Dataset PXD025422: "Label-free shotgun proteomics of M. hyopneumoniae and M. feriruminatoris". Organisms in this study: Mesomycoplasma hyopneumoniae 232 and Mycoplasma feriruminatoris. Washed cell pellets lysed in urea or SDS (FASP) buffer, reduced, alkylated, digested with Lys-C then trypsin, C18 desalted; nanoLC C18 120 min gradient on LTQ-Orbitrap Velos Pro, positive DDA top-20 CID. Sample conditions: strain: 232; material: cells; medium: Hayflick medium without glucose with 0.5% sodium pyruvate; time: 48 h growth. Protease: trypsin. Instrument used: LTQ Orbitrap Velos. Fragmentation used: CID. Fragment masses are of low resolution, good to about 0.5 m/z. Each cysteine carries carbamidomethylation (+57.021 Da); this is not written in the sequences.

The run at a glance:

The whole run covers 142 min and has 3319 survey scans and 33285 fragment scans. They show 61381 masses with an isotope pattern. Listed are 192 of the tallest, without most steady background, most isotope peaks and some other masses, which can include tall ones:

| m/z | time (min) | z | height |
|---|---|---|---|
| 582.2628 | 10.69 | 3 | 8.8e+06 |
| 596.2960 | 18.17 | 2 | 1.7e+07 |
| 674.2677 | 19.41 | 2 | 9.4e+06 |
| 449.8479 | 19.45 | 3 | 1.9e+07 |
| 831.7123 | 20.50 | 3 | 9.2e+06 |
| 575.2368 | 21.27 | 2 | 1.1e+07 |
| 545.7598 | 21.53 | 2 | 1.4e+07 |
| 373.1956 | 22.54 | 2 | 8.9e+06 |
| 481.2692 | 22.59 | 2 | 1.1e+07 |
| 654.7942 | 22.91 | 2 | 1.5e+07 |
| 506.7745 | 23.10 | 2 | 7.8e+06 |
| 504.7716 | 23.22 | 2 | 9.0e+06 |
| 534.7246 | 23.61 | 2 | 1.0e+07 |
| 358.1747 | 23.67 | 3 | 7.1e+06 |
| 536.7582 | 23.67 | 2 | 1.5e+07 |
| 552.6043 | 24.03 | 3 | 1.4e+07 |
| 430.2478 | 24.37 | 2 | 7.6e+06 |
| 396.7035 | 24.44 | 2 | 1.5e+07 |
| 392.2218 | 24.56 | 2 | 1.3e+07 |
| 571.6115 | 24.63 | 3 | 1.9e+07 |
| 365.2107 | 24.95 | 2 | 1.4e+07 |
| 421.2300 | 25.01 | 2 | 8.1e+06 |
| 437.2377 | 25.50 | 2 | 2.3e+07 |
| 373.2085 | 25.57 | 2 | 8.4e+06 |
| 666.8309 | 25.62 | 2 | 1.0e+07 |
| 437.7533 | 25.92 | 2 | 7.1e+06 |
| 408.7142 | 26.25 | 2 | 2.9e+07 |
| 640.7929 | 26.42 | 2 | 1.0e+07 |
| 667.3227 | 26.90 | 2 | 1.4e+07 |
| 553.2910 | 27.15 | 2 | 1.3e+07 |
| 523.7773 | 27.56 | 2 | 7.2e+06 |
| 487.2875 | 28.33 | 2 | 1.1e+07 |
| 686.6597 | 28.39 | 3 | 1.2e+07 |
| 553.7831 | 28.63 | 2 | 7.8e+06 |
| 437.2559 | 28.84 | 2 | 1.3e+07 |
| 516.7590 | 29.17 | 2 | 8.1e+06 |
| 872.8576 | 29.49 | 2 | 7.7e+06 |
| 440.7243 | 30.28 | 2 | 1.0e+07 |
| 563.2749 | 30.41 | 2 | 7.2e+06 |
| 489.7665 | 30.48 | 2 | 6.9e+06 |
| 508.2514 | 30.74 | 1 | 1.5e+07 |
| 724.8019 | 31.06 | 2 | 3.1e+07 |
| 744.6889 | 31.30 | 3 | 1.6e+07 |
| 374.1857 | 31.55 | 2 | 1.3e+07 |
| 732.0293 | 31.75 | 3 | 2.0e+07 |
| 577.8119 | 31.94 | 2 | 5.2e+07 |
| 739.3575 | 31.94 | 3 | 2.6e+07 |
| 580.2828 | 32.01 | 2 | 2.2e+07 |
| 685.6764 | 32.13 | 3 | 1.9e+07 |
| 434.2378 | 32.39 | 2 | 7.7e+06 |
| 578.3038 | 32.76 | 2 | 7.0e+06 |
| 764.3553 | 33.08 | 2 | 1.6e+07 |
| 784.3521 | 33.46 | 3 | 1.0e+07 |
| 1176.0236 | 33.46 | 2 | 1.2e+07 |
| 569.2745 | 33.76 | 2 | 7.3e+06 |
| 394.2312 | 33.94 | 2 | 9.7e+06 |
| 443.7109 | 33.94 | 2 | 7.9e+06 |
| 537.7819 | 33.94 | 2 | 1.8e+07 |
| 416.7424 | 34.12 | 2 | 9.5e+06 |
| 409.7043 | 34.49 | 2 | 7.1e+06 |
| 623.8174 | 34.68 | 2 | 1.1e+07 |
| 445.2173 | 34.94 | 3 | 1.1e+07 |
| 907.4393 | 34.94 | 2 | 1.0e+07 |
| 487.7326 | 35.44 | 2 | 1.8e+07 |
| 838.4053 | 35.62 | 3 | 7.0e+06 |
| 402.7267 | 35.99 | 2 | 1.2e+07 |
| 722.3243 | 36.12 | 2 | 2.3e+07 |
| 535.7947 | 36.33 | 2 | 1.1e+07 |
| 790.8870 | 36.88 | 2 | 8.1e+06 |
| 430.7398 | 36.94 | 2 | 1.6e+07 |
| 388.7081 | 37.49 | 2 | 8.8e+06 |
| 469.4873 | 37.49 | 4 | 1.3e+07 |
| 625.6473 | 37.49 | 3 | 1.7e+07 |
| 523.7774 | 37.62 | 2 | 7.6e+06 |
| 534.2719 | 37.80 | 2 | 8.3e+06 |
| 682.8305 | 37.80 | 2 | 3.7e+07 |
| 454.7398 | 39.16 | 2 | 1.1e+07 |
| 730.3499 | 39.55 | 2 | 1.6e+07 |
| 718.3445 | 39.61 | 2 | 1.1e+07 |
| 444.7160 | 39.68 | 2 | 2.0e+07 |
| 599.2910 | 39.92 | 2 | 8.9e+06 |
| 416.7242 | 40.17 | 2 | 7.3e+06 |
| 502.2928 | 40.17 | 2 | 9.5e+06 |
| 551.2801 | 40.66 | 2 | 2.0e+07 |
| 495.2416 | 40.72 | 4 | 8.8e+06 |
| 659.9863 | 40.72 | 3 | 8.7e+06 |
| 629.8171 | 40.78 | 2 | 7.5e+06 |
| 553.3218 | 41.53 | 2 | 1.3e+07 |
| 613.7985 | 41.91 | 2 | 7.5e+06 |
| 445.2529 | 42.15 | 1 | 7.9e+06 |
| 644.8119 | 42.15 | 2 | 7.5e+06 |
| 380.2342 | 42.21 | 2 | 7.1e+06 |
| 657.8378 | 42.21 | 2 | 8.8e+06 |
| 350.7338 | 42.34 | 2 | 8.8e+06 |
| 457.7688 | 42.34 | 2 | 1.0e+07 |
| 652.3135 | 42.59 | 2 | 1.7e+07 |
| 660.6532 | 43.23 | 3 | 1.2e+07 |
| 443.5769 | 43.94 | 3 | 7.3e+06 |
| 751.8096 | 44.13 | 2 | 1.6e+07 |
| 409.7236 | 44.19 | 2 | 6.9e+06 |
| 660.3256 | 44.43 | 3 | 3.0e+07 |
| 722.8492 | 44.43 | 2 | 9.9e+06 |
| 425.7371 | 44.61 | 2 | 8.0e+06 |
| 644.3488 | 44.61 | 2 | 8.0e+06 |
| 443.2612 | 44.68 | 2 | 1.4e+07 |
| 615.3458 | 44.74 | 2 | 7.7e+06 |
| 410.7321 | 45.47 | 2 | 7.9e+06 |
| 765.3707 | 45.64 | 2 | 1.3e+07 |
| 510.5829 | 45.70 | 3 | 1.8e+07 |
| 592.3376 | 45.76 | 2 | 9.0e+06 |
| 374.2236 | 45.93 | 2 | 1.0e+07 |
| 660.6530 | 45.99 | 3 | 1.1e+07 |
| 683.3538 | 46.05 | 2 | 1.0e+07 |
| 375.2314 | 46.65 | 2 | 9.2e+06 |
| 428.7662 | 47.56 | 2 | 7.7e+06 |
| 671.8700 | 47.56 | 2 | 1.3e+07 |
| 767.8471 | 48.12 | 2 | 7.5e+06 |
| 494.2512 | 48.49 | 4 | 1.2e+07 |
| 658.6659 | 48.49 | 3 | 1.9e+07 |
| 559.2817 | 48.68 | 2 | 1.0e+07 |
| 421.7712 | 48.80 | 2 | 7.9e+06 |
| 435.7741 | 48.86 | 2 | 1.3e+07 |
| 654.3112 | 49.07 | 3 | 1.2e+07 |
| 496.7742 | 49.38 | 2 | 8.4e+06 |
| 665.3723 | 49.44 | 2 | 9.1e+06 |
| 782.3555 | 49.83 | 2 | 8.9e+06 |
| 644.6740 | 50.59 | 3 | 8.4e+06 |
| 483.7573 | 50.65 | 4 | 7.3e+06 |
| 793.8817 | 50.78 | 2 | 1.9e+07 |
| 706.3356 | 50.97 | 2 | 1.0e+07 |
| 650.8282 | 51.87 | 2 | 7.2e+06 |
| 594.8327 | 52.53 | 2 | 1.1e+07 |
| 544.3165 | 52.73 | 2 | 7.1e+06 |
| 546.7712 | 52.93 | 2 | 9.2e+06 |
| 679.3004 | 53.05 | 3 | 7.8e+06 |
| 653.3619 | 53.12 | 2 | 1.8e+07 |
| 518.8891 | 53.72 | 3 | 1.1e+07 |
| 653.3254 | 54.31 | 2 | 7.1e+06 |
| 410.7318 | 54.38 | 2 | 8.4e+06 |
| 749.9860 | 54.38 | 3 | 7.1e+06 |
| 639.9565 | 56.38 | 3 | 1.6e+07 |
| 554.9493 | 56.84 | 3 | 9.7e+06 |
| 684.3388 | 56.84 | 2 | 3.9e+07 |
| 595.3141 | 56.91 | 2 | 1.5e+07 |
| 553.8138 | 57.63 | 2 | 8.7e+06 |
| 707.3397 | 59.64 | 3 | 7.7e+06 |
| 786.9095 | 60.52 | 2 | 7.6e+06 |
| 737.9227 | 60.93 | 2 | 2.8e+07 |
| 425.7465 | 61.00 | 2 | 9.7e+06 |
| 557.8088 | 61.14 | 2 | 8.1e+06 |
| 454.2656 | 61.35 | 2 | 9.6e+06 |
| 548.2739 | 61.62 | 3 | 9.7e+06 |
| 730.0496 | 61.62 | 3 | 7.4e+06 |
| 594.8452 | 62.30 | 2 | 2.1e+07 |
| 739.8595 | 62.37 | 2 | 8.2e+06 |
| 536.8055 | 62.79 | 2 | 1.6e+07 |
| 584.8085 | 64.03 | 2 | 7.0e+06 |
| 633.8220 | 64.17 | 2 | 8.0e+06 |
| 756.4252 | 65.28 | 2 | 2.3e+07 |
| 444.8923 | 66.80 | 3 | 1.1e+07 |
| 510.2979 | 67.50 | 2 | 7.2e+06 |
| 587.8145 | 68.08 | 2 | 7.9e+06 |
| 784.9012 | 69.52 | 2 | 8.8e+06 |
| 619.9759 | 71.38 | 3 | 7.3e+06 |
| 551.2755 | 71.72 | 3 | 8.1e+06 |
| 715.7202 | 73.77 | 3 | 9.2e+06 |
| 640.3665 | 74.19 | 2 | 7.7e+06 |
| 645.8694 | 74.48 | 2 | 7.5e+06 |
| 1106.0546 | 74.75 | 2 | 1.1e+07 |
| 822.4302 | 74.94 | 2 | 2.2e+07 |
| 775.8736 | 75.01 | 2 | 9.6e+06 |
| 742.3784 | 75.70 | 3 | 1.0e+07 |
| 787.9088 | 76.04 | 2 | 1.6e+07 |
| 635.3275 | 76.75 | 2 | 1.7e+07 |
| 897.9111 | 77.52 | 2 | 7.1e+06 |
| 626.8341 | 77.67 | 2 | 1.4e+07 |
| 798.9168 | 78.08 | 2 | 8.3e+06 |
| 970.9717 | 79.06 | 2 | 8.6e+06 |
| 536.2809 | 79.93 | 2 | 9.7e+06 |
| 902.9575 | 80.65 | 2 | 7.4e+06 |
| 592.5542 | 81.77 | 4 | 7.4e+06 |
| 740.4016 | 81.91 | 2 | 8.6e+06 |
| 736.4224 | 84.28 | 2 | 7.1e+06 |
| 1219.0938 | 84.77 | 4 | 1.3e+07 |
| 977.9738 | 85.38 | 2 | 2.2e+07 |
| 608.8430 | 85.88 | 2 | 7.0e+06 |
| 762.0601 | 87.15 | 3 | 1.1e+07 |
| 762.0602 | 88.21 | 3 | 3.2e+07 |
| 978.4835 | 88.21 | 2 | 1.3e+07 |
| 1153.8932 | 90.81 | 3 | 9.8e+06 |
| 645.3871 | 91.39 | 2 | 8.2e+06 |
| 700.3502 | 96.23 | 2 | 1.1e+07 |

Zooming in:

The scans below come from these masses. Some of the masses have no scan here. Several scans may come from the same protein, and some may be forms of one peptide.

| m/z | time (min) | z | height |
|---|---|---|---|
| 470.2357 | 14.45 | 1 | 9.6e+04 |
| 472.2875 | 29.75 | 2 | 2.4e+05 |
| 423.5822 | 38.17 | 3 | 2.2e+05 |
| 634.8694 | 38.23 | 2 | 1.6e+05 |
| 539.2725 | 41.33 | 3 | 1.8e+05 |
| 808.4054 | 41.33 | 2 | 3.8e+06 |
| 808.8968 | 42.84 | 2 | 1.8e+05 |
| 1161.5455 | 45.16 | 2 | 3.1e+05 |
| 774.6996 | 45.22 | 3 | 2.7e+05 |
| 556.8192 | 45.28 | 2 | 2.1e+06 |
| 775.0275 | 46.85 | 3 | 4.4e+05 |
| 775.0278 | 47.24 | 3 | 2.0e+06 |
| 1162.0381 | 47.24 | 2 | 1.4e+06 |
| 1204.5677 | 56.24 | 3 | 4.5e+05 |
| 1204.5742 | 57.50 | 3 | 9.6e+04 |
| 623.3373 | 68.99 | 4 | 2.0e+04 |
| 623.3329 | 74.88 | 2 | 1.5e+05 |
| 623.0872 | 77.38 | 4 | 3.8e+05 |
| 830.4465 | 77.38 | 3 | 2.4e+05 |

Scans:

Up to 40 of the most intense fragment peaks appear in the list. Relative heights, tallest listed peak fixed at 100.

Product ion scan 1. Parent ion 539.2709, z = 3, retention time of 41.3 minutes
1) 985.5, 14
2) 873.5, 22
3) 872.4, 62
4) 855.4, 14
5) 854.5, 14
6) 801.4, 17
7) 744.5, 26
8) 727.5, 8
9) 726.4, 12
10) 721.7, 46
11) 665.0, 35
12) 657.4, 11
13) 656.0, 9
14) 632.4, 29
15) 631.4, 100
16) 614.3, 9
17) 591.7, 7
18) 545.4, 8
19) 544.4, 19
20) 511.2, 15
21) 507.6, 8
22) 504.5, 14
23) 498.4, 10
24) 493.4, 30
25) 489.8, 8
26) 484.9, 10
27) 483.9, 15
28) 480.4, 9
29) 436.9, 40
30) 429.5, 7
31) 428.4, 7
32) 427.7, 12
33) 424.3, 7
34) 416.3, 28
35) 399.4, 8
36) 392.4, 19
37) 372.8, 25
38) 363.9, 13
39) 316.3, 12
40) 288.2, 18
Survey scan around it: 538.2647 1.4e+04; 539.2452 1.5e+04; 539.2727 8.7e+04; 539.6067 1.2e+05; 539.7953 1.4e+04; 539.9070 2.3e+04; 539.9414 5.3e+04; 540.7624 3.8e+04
Top candidate: SPENTQSGALSQQIR - 99%
Source protein: Large ribosomal subunit protein uL22 (rplV, Q601K9, Mesomycoplasma hyopneumoniae)
Annotation:
- y2, 288.2
- y5++, 316.3
- b7++ or y6++, 372.8
- b8-H2O++, 392.4
- y3, 416.3
- b9-H2O++ or y8-H2O++, 427.7
- b9++ or y8++, 436.9
- y9++, 480.4
- b10++, 493.4
- b5-H2O, 511.2
- y4, 544.4
- y4 iso1, 545.4
- y5-NH3, 614.3
- y5, 631.4
- y5 iso1, 632.4
- b13-H2O++, 656.0
- b6, 657.4
- b13++, 665.0
- b14++, 721.7
- y6-H2O or b7-H2O, 726.4
- y6, 744.5
- b8, 801.4
- b9-NH3 or y8-NH3, 855.4
- b9, 872.4
- b9 iso1, 873.5
- b10, 985.5

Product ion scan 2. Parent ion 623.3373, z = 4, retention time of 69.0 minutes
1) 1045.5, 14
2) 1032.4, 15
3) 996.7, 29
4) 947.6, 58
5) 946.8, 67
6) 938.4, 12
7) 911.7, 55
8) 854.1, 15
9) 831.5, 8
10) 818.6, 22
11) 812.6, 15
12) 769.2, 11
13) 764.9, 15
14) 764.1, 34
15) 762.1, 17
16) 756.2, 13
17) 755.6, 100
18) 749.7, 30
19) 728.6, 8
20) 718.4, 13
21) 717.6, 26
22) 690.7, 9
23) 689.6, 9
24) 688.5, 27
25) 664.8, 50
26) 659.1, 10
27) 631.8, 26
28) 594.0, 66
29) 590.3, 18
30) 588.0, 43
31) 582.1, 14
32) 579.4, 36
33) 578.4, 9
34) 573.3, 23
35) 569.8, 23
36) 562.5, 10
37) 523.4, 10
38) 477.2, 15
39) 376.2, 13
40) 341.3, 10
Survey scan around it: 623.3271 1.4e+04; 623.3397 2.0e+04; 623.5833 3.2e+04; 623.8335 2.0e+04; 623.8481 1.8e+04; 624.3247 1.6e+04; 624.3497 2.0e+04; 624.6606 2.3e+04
Top candidate: LINSAVANAINNHGFEHSNLIIK selected as M+1 - 40%; else LINSAVAN(+0.98)AINNHGFEHSNLIIK - 25%; else LINSAVANAINN(+0.98)HGFEHSNLIIK - 10%; else LINSAVANAIN(+0.98)NHGFEHSNLIIK - 10%
Source protein: Large ribosomal subunit protein uL22 (rplV, Q601K9, Mesomycoplasma hyopneumoniae), if the peptide is right
Annotation (best match):
- b3, 341.3
- y15+++, 569.8
- y10++, 579.4
- y18+++, 664.8
- y13++, 762.1
- b15++, 769.2
- y14++, 818.6
- y15++, 854.1
- y17++, 946.8

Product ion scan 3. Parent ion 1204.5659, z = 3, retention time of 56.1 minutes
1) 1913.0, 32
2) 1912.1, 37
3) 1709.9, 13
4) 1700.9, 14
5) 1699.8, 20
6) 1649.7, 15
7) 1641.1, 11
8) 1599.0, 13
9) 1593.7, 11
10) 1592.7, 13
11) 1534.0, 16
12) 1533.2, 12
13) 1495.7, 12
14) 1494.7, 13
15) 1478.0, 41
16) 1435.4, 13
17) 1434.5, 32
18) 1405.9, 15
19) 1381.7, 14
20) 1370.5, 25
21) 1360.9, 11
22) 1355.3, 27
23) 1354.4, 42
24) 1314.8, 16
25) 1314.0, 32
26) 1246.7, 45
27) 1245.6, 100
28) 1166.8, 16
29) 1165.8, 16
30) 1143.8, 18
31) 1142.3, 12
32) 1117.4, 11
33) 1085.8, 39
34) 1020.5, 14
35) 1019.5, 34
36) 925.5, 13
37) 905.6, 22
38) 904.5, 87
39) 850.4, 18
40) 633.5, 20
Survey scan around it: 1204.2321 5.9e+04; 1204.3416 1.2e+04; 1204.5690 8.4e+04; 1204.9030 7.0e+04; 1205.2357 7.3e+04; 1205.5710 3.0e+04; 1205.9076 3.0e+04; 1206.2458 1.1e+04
Top candidate: SPENTQSGALSQQ(+0.98)IRGEQPQNDPEN(+0.98)GVDSQLSAK - 20%; else SPENTQSGALSQQIRGEQ(+0.98)PQNDPEN(+0.98)GVDSQLSAK - 20%; else SPENTQSGALSQ(+0.98)QIRGEQPQNDPEN(+0.98)GVDSQLSAK - 15%; else SPENTQSGALSQQIRGEQPQN(+0.98)DPEN(+0.98)GVDSQLSAK - 15%
The fragments leave the site open.
Source protein: Large ribosomal subunit protein uL22 (rplV, Q601K9, Mesomycoplasma hyopneumoniae), if the peptide is right
Annotation (best match):
- y6, 633.5
- y16++, 850.4
- y9, 904.5
- y9 iso1, 905.6
- y10, 1019.5
- y10 iso1, 1020.5
- y20++, 1085.8
- y21++, 1142.3
- y12, 1245.6
- y12 iso1, 1246.7
- y24++, 1314.0
- b25++, 1354.4
- y25++, 1370.5
- y27++, 1434.5
- y28++, 1478.0
- b29++, 1534.0
- y30++, 1592.7
- y31++, 1649.7
- y16, 1699.8
- y16 iso1, 1700.9

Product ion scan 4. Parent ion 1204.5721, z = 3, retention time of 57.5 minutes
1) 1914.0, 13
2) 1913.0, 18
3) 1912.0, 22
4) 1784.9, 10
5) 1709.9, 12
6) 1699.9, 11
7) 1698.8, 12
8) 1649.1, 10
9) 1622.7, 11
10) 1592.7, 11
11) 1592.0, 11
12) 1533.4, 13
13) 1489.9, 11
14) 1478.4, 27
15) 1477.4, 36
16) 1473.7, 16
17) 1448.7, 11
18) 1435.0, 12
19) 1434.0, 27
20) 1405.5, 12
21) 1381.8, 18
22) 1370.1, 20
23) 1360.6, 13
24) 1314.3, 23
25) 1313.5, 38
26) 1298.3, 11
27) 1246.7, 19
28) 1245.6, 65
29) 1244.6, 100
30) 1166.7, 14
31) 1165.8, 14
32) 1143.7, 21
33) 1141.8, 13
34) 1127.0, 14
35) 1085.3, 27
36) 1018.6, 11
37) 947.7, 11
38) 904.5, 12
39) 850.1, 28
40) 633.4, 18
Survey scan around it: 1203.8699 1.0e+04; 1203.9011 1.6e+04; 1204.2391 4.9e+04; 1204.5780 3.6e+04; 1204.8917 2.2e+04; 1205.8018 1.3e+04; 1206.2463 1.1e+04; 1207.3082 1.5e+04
Top candidate: SPENTQSGALSQQIRGEQPQNDPEN(+0.98)GVDSQLSAK selected as M+1 - 25%; else SPENTQSGALSQQ(+0.98)IRGEQPQNDPENGVDSQLSAK selected as M+1 - 15%; else SPENTQSGALSQ(+0.98)QIRGEQPQNDPENGVDSQLSAK selected as M+1 - 15%; else SPENTQSGALSQQIRGEQ(+0.98)PQNDPENGVDSQLSAK selected as M+1 - 10%
Source protein: Large ribosomal subunit protein uL22 (rplV, Q601K9, Mesomycoplasma hyopneumoniae), if the peptide is right
Annotation (best match):
- y6, 633.4
- y9, 904.5
- y20++, 1085.3
- y12, 1245.6
- y12 iso1, 1246.7
- y24++, 1313.5
- y13, 1360.6
- y25++, 1370.1
- y27++, 1434.0
- y28++, 1477.4
- b28++, 1489.9
- y30++, 1592.7
- y31++, 1649.1
- b18, 1912.0
- b18 iso1, 1913.0

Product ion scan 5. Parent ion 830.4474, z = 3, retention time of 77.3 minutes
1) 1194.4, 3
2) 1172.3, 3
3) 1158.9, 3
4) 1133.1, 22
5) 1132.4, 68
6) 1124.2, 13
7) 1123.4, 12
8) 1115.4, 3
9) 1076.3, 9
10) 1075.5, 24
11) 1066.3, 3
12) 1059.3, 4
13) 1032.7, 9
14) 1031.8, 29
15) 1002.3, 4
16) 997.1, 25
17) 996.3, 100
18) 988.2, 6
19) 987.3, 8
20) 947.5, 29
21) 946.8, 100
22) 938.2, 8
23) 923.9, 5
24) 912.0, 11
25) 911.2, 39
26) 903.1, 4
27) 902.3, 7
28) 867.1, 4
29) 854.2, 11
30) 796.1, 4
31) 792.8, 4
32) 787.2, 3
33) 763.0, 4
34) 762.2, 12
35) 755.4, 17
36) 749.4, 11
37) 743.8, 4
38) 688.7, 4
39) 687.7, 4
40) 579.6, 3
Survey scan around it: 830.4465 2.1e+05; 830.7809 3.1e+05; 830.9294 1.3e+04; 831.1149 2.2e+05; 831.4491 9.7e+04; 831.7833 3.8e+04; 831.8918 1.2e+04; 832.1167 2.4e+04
Top candidate: LINSAVANAINNHGFEHSNLIIK - 99%
Source protein: Large ribosomal subunit protein uL22 (rplV, Q601K9, Mesomycoplasma hyopneumoniae)
Annotation:
- y10++, 579.6
- a8 or y21+++, 755.4
- y13++, 762.2
- y15++, 854.2
- y16++, 911.2
- y17++, 946.8
- y18++, 996.3
- y19++, 1031.8
- b20++, 1059.3
- y20++, 1075.5
- y21++, 1132.4
- b22++, 1172.3

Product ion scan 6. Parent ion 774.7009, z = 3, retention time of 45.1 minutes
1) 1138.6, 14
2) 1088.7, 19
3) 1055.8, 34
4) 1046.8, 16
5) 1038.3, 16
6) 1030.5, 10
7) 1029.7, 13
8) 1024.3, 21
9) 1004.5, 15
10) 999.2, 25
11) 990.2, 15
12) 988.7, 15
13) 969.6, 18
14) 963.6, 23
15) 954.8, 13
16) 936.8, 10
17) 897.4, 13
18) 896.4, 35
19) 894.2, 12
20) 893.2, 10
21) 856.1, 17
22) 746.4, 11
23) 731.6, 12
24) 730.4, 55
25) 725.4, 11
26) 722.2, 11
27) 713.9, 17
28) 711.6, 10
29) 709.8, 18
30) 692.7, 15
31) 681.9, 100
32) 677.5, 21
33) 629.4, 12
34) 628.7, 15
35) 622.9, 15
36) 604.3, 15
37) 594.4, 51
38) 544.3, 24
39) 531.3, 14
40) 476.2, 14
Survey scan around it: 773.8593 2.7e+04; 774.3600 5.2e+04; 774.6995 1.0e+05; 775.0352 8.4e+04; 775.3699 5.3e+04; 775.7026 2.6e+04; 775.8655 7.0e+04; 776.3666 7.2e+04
Top candidate: VILASQNGGESQNQEYQEAEK - 99%
Source protein: Large ribosomal subunit protein uL22 (rplV, Q601K9, Mesomycoplasma hyopneumoniae)
Annotation:
- y4, 476.2
- b6-H2O, 594.4
- y5, 604.3
- y11++, 677.5
- b14++, 713.9
- y15++, 856.1
- y7, 896.4
- y7 iso1, 897.4
- y17++, 963.6
- b10, 969.6
- b18++, 988.7
- y18++, 999.2
- y8 or b19++, 1024.3
- y19++, 1055.8
- b20++, 1088.7
- y9, 1138.6

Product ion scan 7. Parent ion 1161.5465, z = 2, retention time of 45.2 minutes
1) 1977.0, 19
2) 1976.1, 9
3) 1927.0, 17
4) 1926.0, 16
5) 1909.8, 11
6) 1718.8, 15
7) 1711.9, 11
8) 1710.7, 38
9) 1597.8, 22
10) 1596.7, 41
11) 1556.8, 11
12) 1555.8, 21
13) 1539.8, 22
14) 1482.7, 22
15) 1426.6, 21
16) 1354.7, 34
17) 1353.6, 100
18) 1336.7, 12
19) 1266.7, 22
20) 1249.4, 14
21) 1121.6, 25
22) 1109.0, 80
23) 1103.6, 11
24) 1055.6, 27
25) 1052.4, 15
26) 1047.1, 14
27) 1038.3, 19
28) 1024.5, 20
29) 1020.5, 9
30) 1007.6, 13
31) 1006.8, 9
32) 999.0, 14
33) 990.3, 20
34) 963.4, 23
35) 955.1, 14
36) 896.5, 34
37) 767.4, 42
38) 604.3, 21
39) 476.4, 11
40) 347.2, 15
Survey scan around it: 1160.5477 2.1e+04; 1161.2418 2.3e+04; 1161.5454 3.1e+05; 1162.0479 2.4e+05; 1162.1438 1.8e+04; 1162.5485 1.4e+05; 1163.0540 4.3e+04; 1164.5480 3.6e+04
The same neutral mass as scan 6, in a different charge state and at about the same time. Shared peaks include scan 6's y4, y5, y7, y17++, y18++ and y19++.
Top candidate: VILASQNGGESQNQEYQEAEK - 99%
Source protein: Large ribosomal subunit protein uL22 (rplV, Q601K9, Mesomycoplasma hyopneumoniae)
Annotation:
- y3, 347.2
- y4, 476.4
- y5, 604.3
- y6, 767.4
- y7, 896.5
- y17++, 963.4
- y18++, 999.0
- y8, 1024.5
- y19++, 1055.6
- y10, 1266.7
- y11-NH3, 1336.7
- y11, 1353.6
- y11 iso1, 1354.7
- b14, 1426.6
- y12, 1482.7
- y13, 1539.8
- b15, 1555.8
- b15 iso1, 1556.8
- y14, 1596.7
- y14 iso1, 1597.8
- y15, 1710.7
- y15 iso1, 1711.9
- b16, 1718.8
- y17, 1926.0
- y17 iso1, 1927.0
- b18, 1976.1

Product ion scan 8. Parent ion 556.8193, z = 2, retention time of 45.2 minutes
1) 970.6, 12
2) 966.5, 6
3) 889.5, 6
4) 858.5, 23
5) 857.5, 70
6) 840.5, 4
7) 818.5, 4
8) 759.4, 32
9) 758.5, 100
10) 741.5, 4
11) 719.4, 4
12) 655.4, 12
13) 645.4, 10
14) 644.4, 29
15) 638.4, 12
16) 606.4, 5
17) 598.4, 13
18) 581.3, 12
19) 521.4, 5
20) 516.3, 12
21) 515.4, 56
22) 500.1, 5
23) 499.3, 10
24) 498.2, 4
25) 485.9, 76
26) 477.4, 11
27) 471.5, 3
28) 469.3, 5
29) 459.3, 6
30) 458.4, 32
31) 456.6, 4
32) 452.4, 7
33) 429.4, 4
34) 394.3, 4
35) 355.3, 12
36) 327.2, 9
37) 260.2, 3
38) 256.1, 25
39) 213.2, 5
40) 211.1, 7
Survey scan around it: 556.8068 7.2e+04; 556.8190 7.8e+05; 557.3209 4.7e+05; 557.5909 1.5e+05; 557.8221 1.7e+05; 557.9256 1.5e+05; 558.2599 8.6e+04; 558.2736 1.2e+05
Top candidate: AAIVNEGPTLK - 99%
Source protein: Large ribosomal subunit protein uL22 (rplV, Q601K9, Mesomycoplasma hyopneumoniae)
Annotation:
- b3, 256.1
- y2, 260.2
- a4, 327.2
- b4, 355.3
- y8++, 429.4
- b5-NH3, 452.4
- y4, 458.4
- y4 iso1, 459.3
- b5, 469.3
- y9++, 485.9
- y5, 515.4
- y5 iso1, 516.3
- y10++, 521.4
- b6-NH3, 581.3
- b6, 598.4
- b7-NH3, 638.4
- y6, 644.4
- y6 iso1, 645.4
- b7, 655.4
- y7-NH3, 741.5
- y7, 758.5
- y7 iso1, 759.4
- y8-NH3, 840.5
- y8, 857.5
- y8 iso1, 858.5
- b10, 966.5
- y9, 970.6

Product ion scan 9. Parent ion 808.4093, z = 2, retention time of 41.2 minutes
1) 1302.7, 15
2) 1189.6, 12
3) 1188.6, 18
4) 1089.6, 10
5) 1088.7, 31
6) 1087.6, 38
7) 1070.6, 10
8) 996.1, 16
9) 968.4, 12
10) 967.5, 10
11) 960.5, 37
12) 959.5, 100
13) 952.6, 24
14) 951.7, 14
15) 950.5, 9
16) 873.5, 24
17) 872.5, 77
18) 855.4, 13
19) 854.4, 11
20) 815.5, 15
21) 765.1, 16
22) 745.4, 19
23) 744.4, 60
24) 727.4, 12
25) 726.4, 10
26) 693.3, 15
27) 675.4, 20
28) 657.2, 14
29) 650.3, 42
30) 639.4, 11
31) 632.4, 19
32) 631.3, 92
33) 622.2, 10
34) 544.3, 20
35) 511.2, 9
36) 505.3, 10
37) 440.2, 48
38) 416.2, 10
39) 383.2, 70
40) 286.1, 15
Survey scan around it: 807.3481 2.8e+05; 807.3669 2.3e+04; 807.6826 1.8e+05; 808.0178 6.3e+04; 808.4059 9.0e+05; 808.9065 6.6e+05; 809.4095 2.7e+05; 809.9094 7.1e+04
The same neutral mass as scan 1, at another charge and at about the same time. Recurring here: that scan's b6, y3, y4, y5 and y6.
Top candidate: SPENTQSGALSQQIR - 99%
Source protein: Large ribosomal subunit protein uL22 (rplV, Q601K9, Mesomycoplasma hyopneumoniae)
Annotation:
- a3, 286.1
- y3, 416.2
- b5-H2O, 511.2
- y4, 544.3
- y5, 631.3
- y5 iso1, 632.4
- b6-H2O, 639.4
- b6, 657.2
- b7-H2O or y6-H2O, 726.4
- y6-NH3 or b7-NH3, 727.4
- y6, 744.4
- y6 iso1, 745.4
- y14++, 765.1
- y7, 815.5
- b9-H2O, 854.4
- b9-NH3, 855.4
- y8, 872.5
- y8 iso1, 873.5
- y9, 959.5
- y9 iso1, 960.5
- b10-H2O, 967.5
- b10-NH3, 968.4
- y10-NH3, 1070.6
- y10, 1087.6
- y10 iso1, 1088.7
- y11, 1188.6
- y11 iso1, 1189.6
- y12, 1302.7

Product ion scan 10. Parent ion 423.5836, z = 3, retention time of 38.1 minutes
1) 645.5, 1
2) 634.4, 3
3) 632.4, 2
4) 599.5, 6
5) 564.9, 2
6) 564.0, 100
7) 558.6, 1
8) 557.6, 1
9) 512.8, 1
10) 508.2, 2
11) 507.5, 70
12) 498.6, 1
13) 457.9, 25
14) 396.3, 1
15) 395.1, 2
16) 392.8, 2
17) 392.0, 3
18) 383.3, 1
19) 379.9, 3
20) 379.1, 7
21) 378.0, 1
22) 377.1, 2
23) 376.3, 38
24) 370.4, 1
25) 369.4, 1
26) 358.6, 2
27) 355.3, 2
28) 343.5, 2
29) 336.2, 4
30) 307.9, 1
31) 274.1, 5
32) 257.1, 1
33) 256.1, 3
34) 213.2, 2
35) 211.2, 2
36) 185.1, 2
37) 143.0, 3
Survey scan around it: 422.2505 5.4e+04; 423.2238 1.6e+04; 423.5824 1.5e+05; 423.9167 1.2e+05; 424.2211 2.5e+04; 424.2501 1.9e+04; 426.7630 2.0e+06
Compared with scan 8, this peptide measures about 156.10 Da heavier. The peaks in common include that scan's b3. Moved by the same mass, divided by the ion's charge: scan 8's y8++ to 507.5 (y9++ here), y9++ to 564.0 (y10++ here), y10++ to 599.5 (y11++ here).
Top candidate: AAIVNEGPTLKR - 99%
Source protein: Large ribosomal subunit protein uL22 (rplV, Q601K9, Mesomycoplasma hyopneumoniae)
Annotation:
- b2, 143.0
- b3, 256.1
- y6++, 336.2
- y10+++ or b8++, 376.3
- y8++, 457.9
- y9++, 507.5
- y10++, 564.0
- y11++, 599.5

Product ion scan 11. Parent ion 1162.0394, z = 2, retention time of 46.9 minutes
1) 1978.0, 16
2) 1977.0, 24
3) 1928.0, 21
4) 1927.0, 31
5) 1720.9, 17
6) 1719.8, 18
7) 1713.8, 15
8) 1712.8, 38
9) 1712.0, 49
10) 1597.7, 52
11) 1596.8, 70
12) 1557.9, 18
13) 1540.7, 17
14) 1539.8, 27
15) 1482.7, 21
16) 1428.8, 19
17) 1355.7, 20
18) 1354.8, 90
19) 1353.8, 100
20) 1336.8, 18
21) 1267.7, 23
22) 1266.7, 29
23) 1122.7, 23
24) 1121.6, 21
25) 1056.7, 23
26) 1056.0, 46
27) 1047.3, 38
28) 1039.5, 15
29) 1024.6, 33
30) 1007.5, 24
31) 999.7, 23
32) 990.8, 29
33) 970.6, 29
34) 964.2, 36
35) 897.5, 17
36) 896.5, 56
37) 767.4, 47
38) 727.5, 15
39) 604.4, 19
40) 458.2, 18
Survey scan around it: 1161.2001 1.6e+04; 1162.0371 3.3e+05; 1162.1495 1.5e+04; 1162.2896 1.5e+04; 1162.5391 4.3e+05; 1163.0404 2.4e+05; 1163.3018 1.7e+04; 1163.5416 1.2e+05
Compared with scan 6, this peptide measures about 0.98 Da heavier. Shared peaks include scan 6's y5, y7 and y19++.
Top candidate: VILASQN(+0.98)GGESQNQEYQEAEK - 95%
Source protein: Large ribosomal subunit protein uL22 (rplV, Q601K9, Mesomycoplasma hyopneumoniae)
Annotation:
- y4-H2O, 458.2
- y5, 604.4
- b7, 727.5
- y6, 767.4
- y7, 896.5
- y7 iso1, 897.5
- y17++, 964.2
- b10, 970.6
- y18++, 999.7
- y8-NH3, 1007.5
- y8, 1024.6
- b11-H2O, 1039.5
- y19-H2O++, 1047.3
- y19++, 1056.0
- y9-NH3, 1121.6
- y10, 1266.7
- y10 iso1, 1267.7
- y11, 1353.8
- y11 iso1, 1354.8
- y12, 1482.7
- y13 or b15-NH3, 1539.8
- y14, 1596.8
- y14 iso1, 1597.7
- y15, 1712.0
- y15 iso1, 1712.8
- b16, 1719.8
- b16 iso1, 1720.9
- y17, 1927.0
- y17 iso1, 1928.0
- b18, 1977.0
- b18 iso1, 1978.0

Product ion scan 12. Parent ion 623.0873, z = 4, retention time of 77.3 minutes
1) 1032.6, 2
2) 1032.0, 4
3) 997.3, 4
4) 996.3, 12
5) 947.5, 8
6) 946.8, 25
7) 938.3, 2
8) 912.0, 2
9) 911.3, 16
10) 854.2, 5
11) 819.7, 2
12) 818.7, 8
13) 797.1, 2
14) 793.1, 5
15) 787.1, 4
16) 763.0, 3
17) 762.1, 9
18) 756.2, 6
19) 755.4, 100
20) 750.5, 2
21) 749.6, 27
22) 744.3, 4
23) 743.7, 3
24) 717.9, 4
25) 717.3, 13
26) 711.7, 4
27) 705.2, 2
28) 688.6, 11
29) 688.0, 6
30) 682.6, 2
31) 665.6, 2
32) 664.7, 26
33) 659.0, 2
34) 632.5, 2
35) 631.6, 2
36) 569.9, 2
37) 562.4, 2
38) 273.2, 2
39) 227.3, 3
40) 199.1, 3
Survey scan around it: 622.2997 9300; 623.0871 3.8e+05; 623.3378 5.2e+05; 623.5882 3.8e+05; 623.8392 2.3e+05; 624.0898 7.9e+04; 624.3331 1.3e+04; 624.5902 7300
The same neutral mass as scan 5, in a different charge state and at about the same time. Recurring here: scan 5's y13++, y16++, y17++ and y18++.
Top candidate: LINSAVANAINNHGFEHSNLIIK - 99%
Source protein: Large ribosomal subunit protein uL22 (rplV, Q601K9, Mesomycoplasma hyopneumoniae)
Annotation:
- a2, 199.1
- b2, 227.3
- y18+++, 664.7
- y20+++, 717.3
- y21+++, 755.4
- y13++, 762.1
- y14++, 818.7
- y16++, 911.3
- y17++, 946.8
- y18++, 996.3

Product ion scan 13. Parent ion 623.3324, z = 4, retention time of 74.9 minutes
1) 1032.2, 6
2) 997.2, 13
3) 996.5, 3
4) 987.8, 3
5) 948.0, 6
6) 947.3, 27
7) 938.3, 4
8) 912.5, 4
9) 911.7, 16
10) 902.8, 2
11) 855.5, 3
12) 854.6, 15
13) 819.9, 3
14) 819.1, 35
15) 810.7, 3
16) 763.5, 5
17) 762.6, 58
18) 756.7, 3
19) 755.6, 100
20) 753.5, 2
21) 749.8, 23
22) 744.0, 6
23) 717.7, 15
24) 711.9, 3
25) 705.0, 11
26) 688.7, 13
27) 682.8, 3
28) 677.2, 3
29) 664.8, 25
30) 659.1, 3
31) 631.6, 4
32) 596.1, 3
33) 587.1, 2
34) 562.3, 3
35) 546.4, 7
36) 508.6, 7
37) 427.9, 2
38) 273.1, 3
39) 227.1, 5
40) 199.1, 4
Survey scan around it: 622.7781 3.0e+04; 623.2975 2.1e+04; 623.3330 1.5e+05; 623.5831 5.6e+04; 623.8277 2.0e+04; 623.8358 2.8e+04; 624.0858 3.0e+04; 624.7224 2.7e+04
Against scan 5, the neutral mass is about 0.98 Da heavier. Shared peaks include scan 5's y13++, y16++, y17++, y18++ and y19++.
Top candidate: LINSAVANAIN(+0.98)NHGFEHSNLIIK - 55%; else LINSAVANAINNHGFEHSN(+0.98)LIIK - 20%; else LINSAVANAINN(+0.98)HGFEHSNLIIK - 15%
The fragments leave the site open.
Source protein: Large ribosomal subunit protein uL22 (rplV, Q601K9, Mesomycoplasma hyopneumoniae)
Annotation (best match):
- a2, 199.1
- b2, 227.1
- y18+++, 664.8
- y19+++, 688.7
- y12++, 705.0
- y20+++, 717.7
- y21-H2O+++ or y21-NH3+++, 749.8
- y21+++, 755.6
- y13++, 762.6
- y14++, 819.1
- y15++ or b9, 854.6
- y16++, 911.7
- y17++, 947.3
- y18++, 996.5
- y19++, 1032.2

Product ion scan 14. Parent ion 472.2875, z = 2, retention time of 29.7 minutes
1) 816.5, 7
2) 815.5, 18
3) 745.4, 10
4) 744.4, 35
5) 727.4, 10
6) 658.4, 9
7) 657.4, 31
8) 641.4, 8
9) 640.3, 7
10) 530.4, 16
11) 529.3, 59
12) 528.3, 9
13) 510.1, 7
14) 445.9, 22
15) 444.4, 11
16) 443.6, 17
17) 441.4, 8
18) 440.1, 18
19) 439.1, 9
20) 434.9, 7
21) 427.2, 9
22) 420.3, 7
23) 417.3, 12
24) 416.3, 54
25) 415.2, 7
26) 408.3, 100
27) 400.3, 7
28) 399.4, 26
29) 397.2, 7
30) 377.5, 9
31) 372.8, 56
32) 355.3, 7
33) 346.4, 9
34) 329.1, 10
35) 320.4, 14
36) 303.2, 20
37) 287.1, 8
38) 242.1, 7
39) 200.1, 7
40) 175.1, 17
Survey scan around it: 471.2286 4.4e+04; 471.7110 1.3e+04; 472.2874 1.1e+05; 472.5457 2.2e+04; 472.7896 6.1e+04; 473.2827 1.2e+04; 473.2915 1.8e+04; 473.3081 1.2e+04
Top candidate: GAASQILKR - 99%
Source protein: Large ribosomal subunit protein uL22 (rplV, Q601K9, Mesomycoplasma hyopneumoniae)
Annotation:
- y1, 175.1
- b3, 200.1
- b4, 287.1
- y2, 303.2
- y5++, 329.1
- y6++, 372.8
- b5-H2O, 397.2
- y7-H2O++ or y3-NH3, 399.4
- y7++, 408.3
- b5, 415.2
- y3, 416.3
- y3 iso1, 417.3
- y8-H2O++, 434.9
- b6-H2O, 510.1
- b6, 528.3
- y4, 529.3
- y4 iso1, 530.4
- y5-NH3, 640.3
- b7, 641.4
- y5, 657.4
- y5 iso1, 658.4
- y6, 744.4
- y6 iso1, 745.4
- y7, 815.5
- y7 iso1, 816.5

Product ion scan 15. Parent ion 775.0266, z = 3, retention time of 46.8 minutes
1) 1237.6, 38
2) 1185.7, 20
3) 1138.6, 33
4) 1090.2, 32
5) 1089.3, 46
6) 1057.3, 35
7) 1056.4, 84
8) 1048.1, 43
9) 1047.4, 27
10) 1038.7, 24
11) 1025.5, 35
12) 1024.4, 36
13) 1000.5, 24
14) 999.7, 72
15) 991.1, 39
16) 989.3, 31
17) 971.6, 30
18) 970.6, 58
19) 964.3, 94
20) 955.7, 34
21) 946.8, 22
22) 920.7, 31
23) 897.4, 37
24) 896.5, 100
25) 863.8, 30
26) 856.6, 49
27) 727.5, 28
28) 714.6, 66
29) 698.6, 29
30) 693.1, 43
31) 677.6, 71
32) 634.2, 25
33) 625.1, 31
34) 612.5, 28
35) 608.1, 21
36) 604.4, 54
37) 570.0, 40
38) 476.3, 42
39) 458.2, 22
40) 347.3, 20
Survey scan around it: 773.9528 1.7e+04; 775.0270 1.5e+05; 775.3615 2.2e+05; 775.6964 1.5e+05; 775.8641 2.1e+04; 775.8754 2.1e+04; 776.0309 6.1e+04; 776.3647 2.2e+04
Same neutral mass as scan 11, at another charge and at about the same time. The peaks in common include that scan's b7, b10, y5, y7, y8, y17++, y18++ and y19++.
Top candidate: VILASQN(+0.98)GGESQNQEYQEAEK - 90%
Source protein: Large ribosomal subunit protein uL22 (rplV, Q601K9, Mesomycoplasma hyopneumoniae)
Annotation:
- y3, 347.3
- y4-H2O, 458.2
- y4, 476.3
- y9++, 570.0
- y5, 604.4
- b6, 612.5
- y10++, 634.2
- y11++, 677.6
- b14++, 714.6
- b7, 727.5
- y15++, 856.6
- y7, 896.5
- y7 iso1, 897.4
- y16++, 920.7
- y17++, 964.3
- b10, 970.6
- b10 iso1, 971.6
- b18++, 989.3
- y18++, 999.7
- y8, 1024.4
- y19-H2O++ or y19-NH3++, 1047.4
- y19++, 1056.4
- b20++, 1089.3
- y9, 1138.6
- b12, 1185.7

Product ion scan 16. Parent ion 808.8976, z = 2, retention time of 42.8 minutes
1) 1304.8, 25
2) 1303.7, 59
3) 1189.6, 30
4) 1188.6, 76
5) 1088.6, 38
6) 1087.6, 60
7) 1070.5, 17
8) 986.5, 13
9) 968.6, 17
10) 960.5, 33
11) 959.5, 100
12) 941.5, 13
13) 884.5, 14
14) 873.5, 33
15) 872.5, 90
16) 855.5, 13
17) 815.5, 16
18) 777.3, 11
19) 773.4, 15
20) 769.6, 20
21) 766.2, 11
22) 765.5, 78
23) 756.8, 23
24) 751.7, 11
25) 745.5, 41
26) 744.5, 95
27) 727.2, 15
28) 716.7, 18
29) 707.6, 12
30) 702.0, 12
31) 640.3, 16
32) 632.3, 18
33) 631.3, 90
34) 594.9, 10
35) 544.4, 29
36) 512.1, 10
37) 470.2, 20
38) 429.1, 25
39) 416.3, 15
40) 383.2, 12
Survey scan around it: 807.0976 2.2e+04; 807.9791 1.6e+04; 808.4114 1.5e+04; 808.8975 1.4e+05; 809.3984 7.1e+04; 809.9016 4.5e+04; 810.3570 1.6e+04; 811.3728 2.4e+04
Against scan 9, the neutral mass is about 0.98 Da heavier. Recurring here: scan 9's y5, y6, y7, y8, y9, y10, y11 and y14++.
Top candidate: SPEN(+0.98)TQSGALSQQIR - 95%
Source protein: Large ribosomal subunit protein uL22 (rplV, Q601K9, Mesomycoplasma hyopneumoniae)
Annotation:
- y3, 416.3
- b4, 429.1
- b5-H2O, 512.1
- y4, 544.4
- y11++, 594.9
- y5, 631.3
- y5 iso1, 632.3
- b6-H2O, 640.3
- b7-H2O, 727.2
- y6, 744.5
- y6 iso1, 745.5
- y14++, 765.5
- y7, 815.5
- y8-NH3, 855.5
- y8, 872.5
- y8 iso1, 873.5
- y9-H2O, 941.5
- y9, 959.5
- y9 iso1, 960.5
- b10, 986.5
- y10-NH3, 1070.5
- y10, 1087.6
- y10 iso1, 1088.6
- y11, 1188.6
- y11 iso1, 1189.6
- y12, 1303.7
- y12 iso1, 1304.8

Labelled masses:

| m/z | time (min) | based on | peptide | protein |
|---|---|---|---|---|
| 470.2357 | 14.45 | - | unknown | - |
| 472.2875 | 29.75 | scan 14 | GAASQILKR | rplV |
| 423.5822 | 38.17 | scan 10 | AAIVNEGPTLKR | rplV |
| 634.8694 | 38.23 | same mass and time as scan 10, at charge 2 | AAIVNEGPTLKR | rplV |
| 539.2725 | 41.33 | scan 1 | SPENTQSGALSQQIR | rplV |
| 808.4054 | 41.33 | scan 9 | SPENTQSGALSQQIR | rplV |
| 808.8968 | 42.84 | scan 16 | SPEN(+0.98)TQSGALSQQIR | rplV |
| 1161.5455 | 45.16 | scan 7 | VILASQNGGESQNQEYQEAEK | rplV |
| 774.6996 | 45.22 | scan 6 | VILASQNGGESQNQEYQEAEK | rplV |
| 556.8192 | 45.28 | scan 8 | AAIVNEGPTLK | rplV |
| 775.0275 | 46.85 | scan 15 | VILASQN(+0.98)GGESQNQEYQEAEK | rplV |
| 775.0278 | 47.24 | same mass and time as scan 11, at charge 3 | VILASQN(+0.98)GGESQNQEYQEAEK | rplV |
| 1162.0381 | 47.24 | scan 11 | VILASQN(+0.98)GGESQNQEYQEAEK | rplV |
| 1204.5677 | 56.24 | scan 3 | SPENTQSGALSQQ(+0.98)IRGEQPQNDPEN(+0.98)GVDSQLSAK (only a guess) | rplV, if the peptide is right |
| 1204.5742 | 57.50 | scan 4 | SPENTQSGALSQQIRGEQPQNDPEN(+0.98)GVDSQLSAK selected as M+1 (only a guess) | rplV, if the peptide is right |
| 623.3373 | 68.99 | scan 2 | LINSAVANAINNHGFEHSNLIIK selected as M+1 (only a guess) | rplV, if the peptide is right |
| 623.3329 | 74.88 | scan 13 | LINSAVANAIN(+0.98)NHGFEHSNLIIK (site uncertain) | rplV |
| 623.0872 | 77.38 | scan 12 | LINSAVANAINNHGFEHSNLIIK | rplV |
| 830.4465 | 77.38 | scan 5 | LINSAVANAINNHGFEHSNLIIK | rplV |

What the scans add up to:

- Scans 1, 5, 6, 7, 8, 9, 10, 11, 12, 13, 14, 15 and 16: 6 peptides of Large ribosomal subunit protein uL22 (rplV, Q601K9, Mesomycoplasma hyopneumoniae). These scans cover residues 56-90, 97-105, 111-131 and 137-151 of its 203 residues. Scans 2, 3 and 4 may belong here too.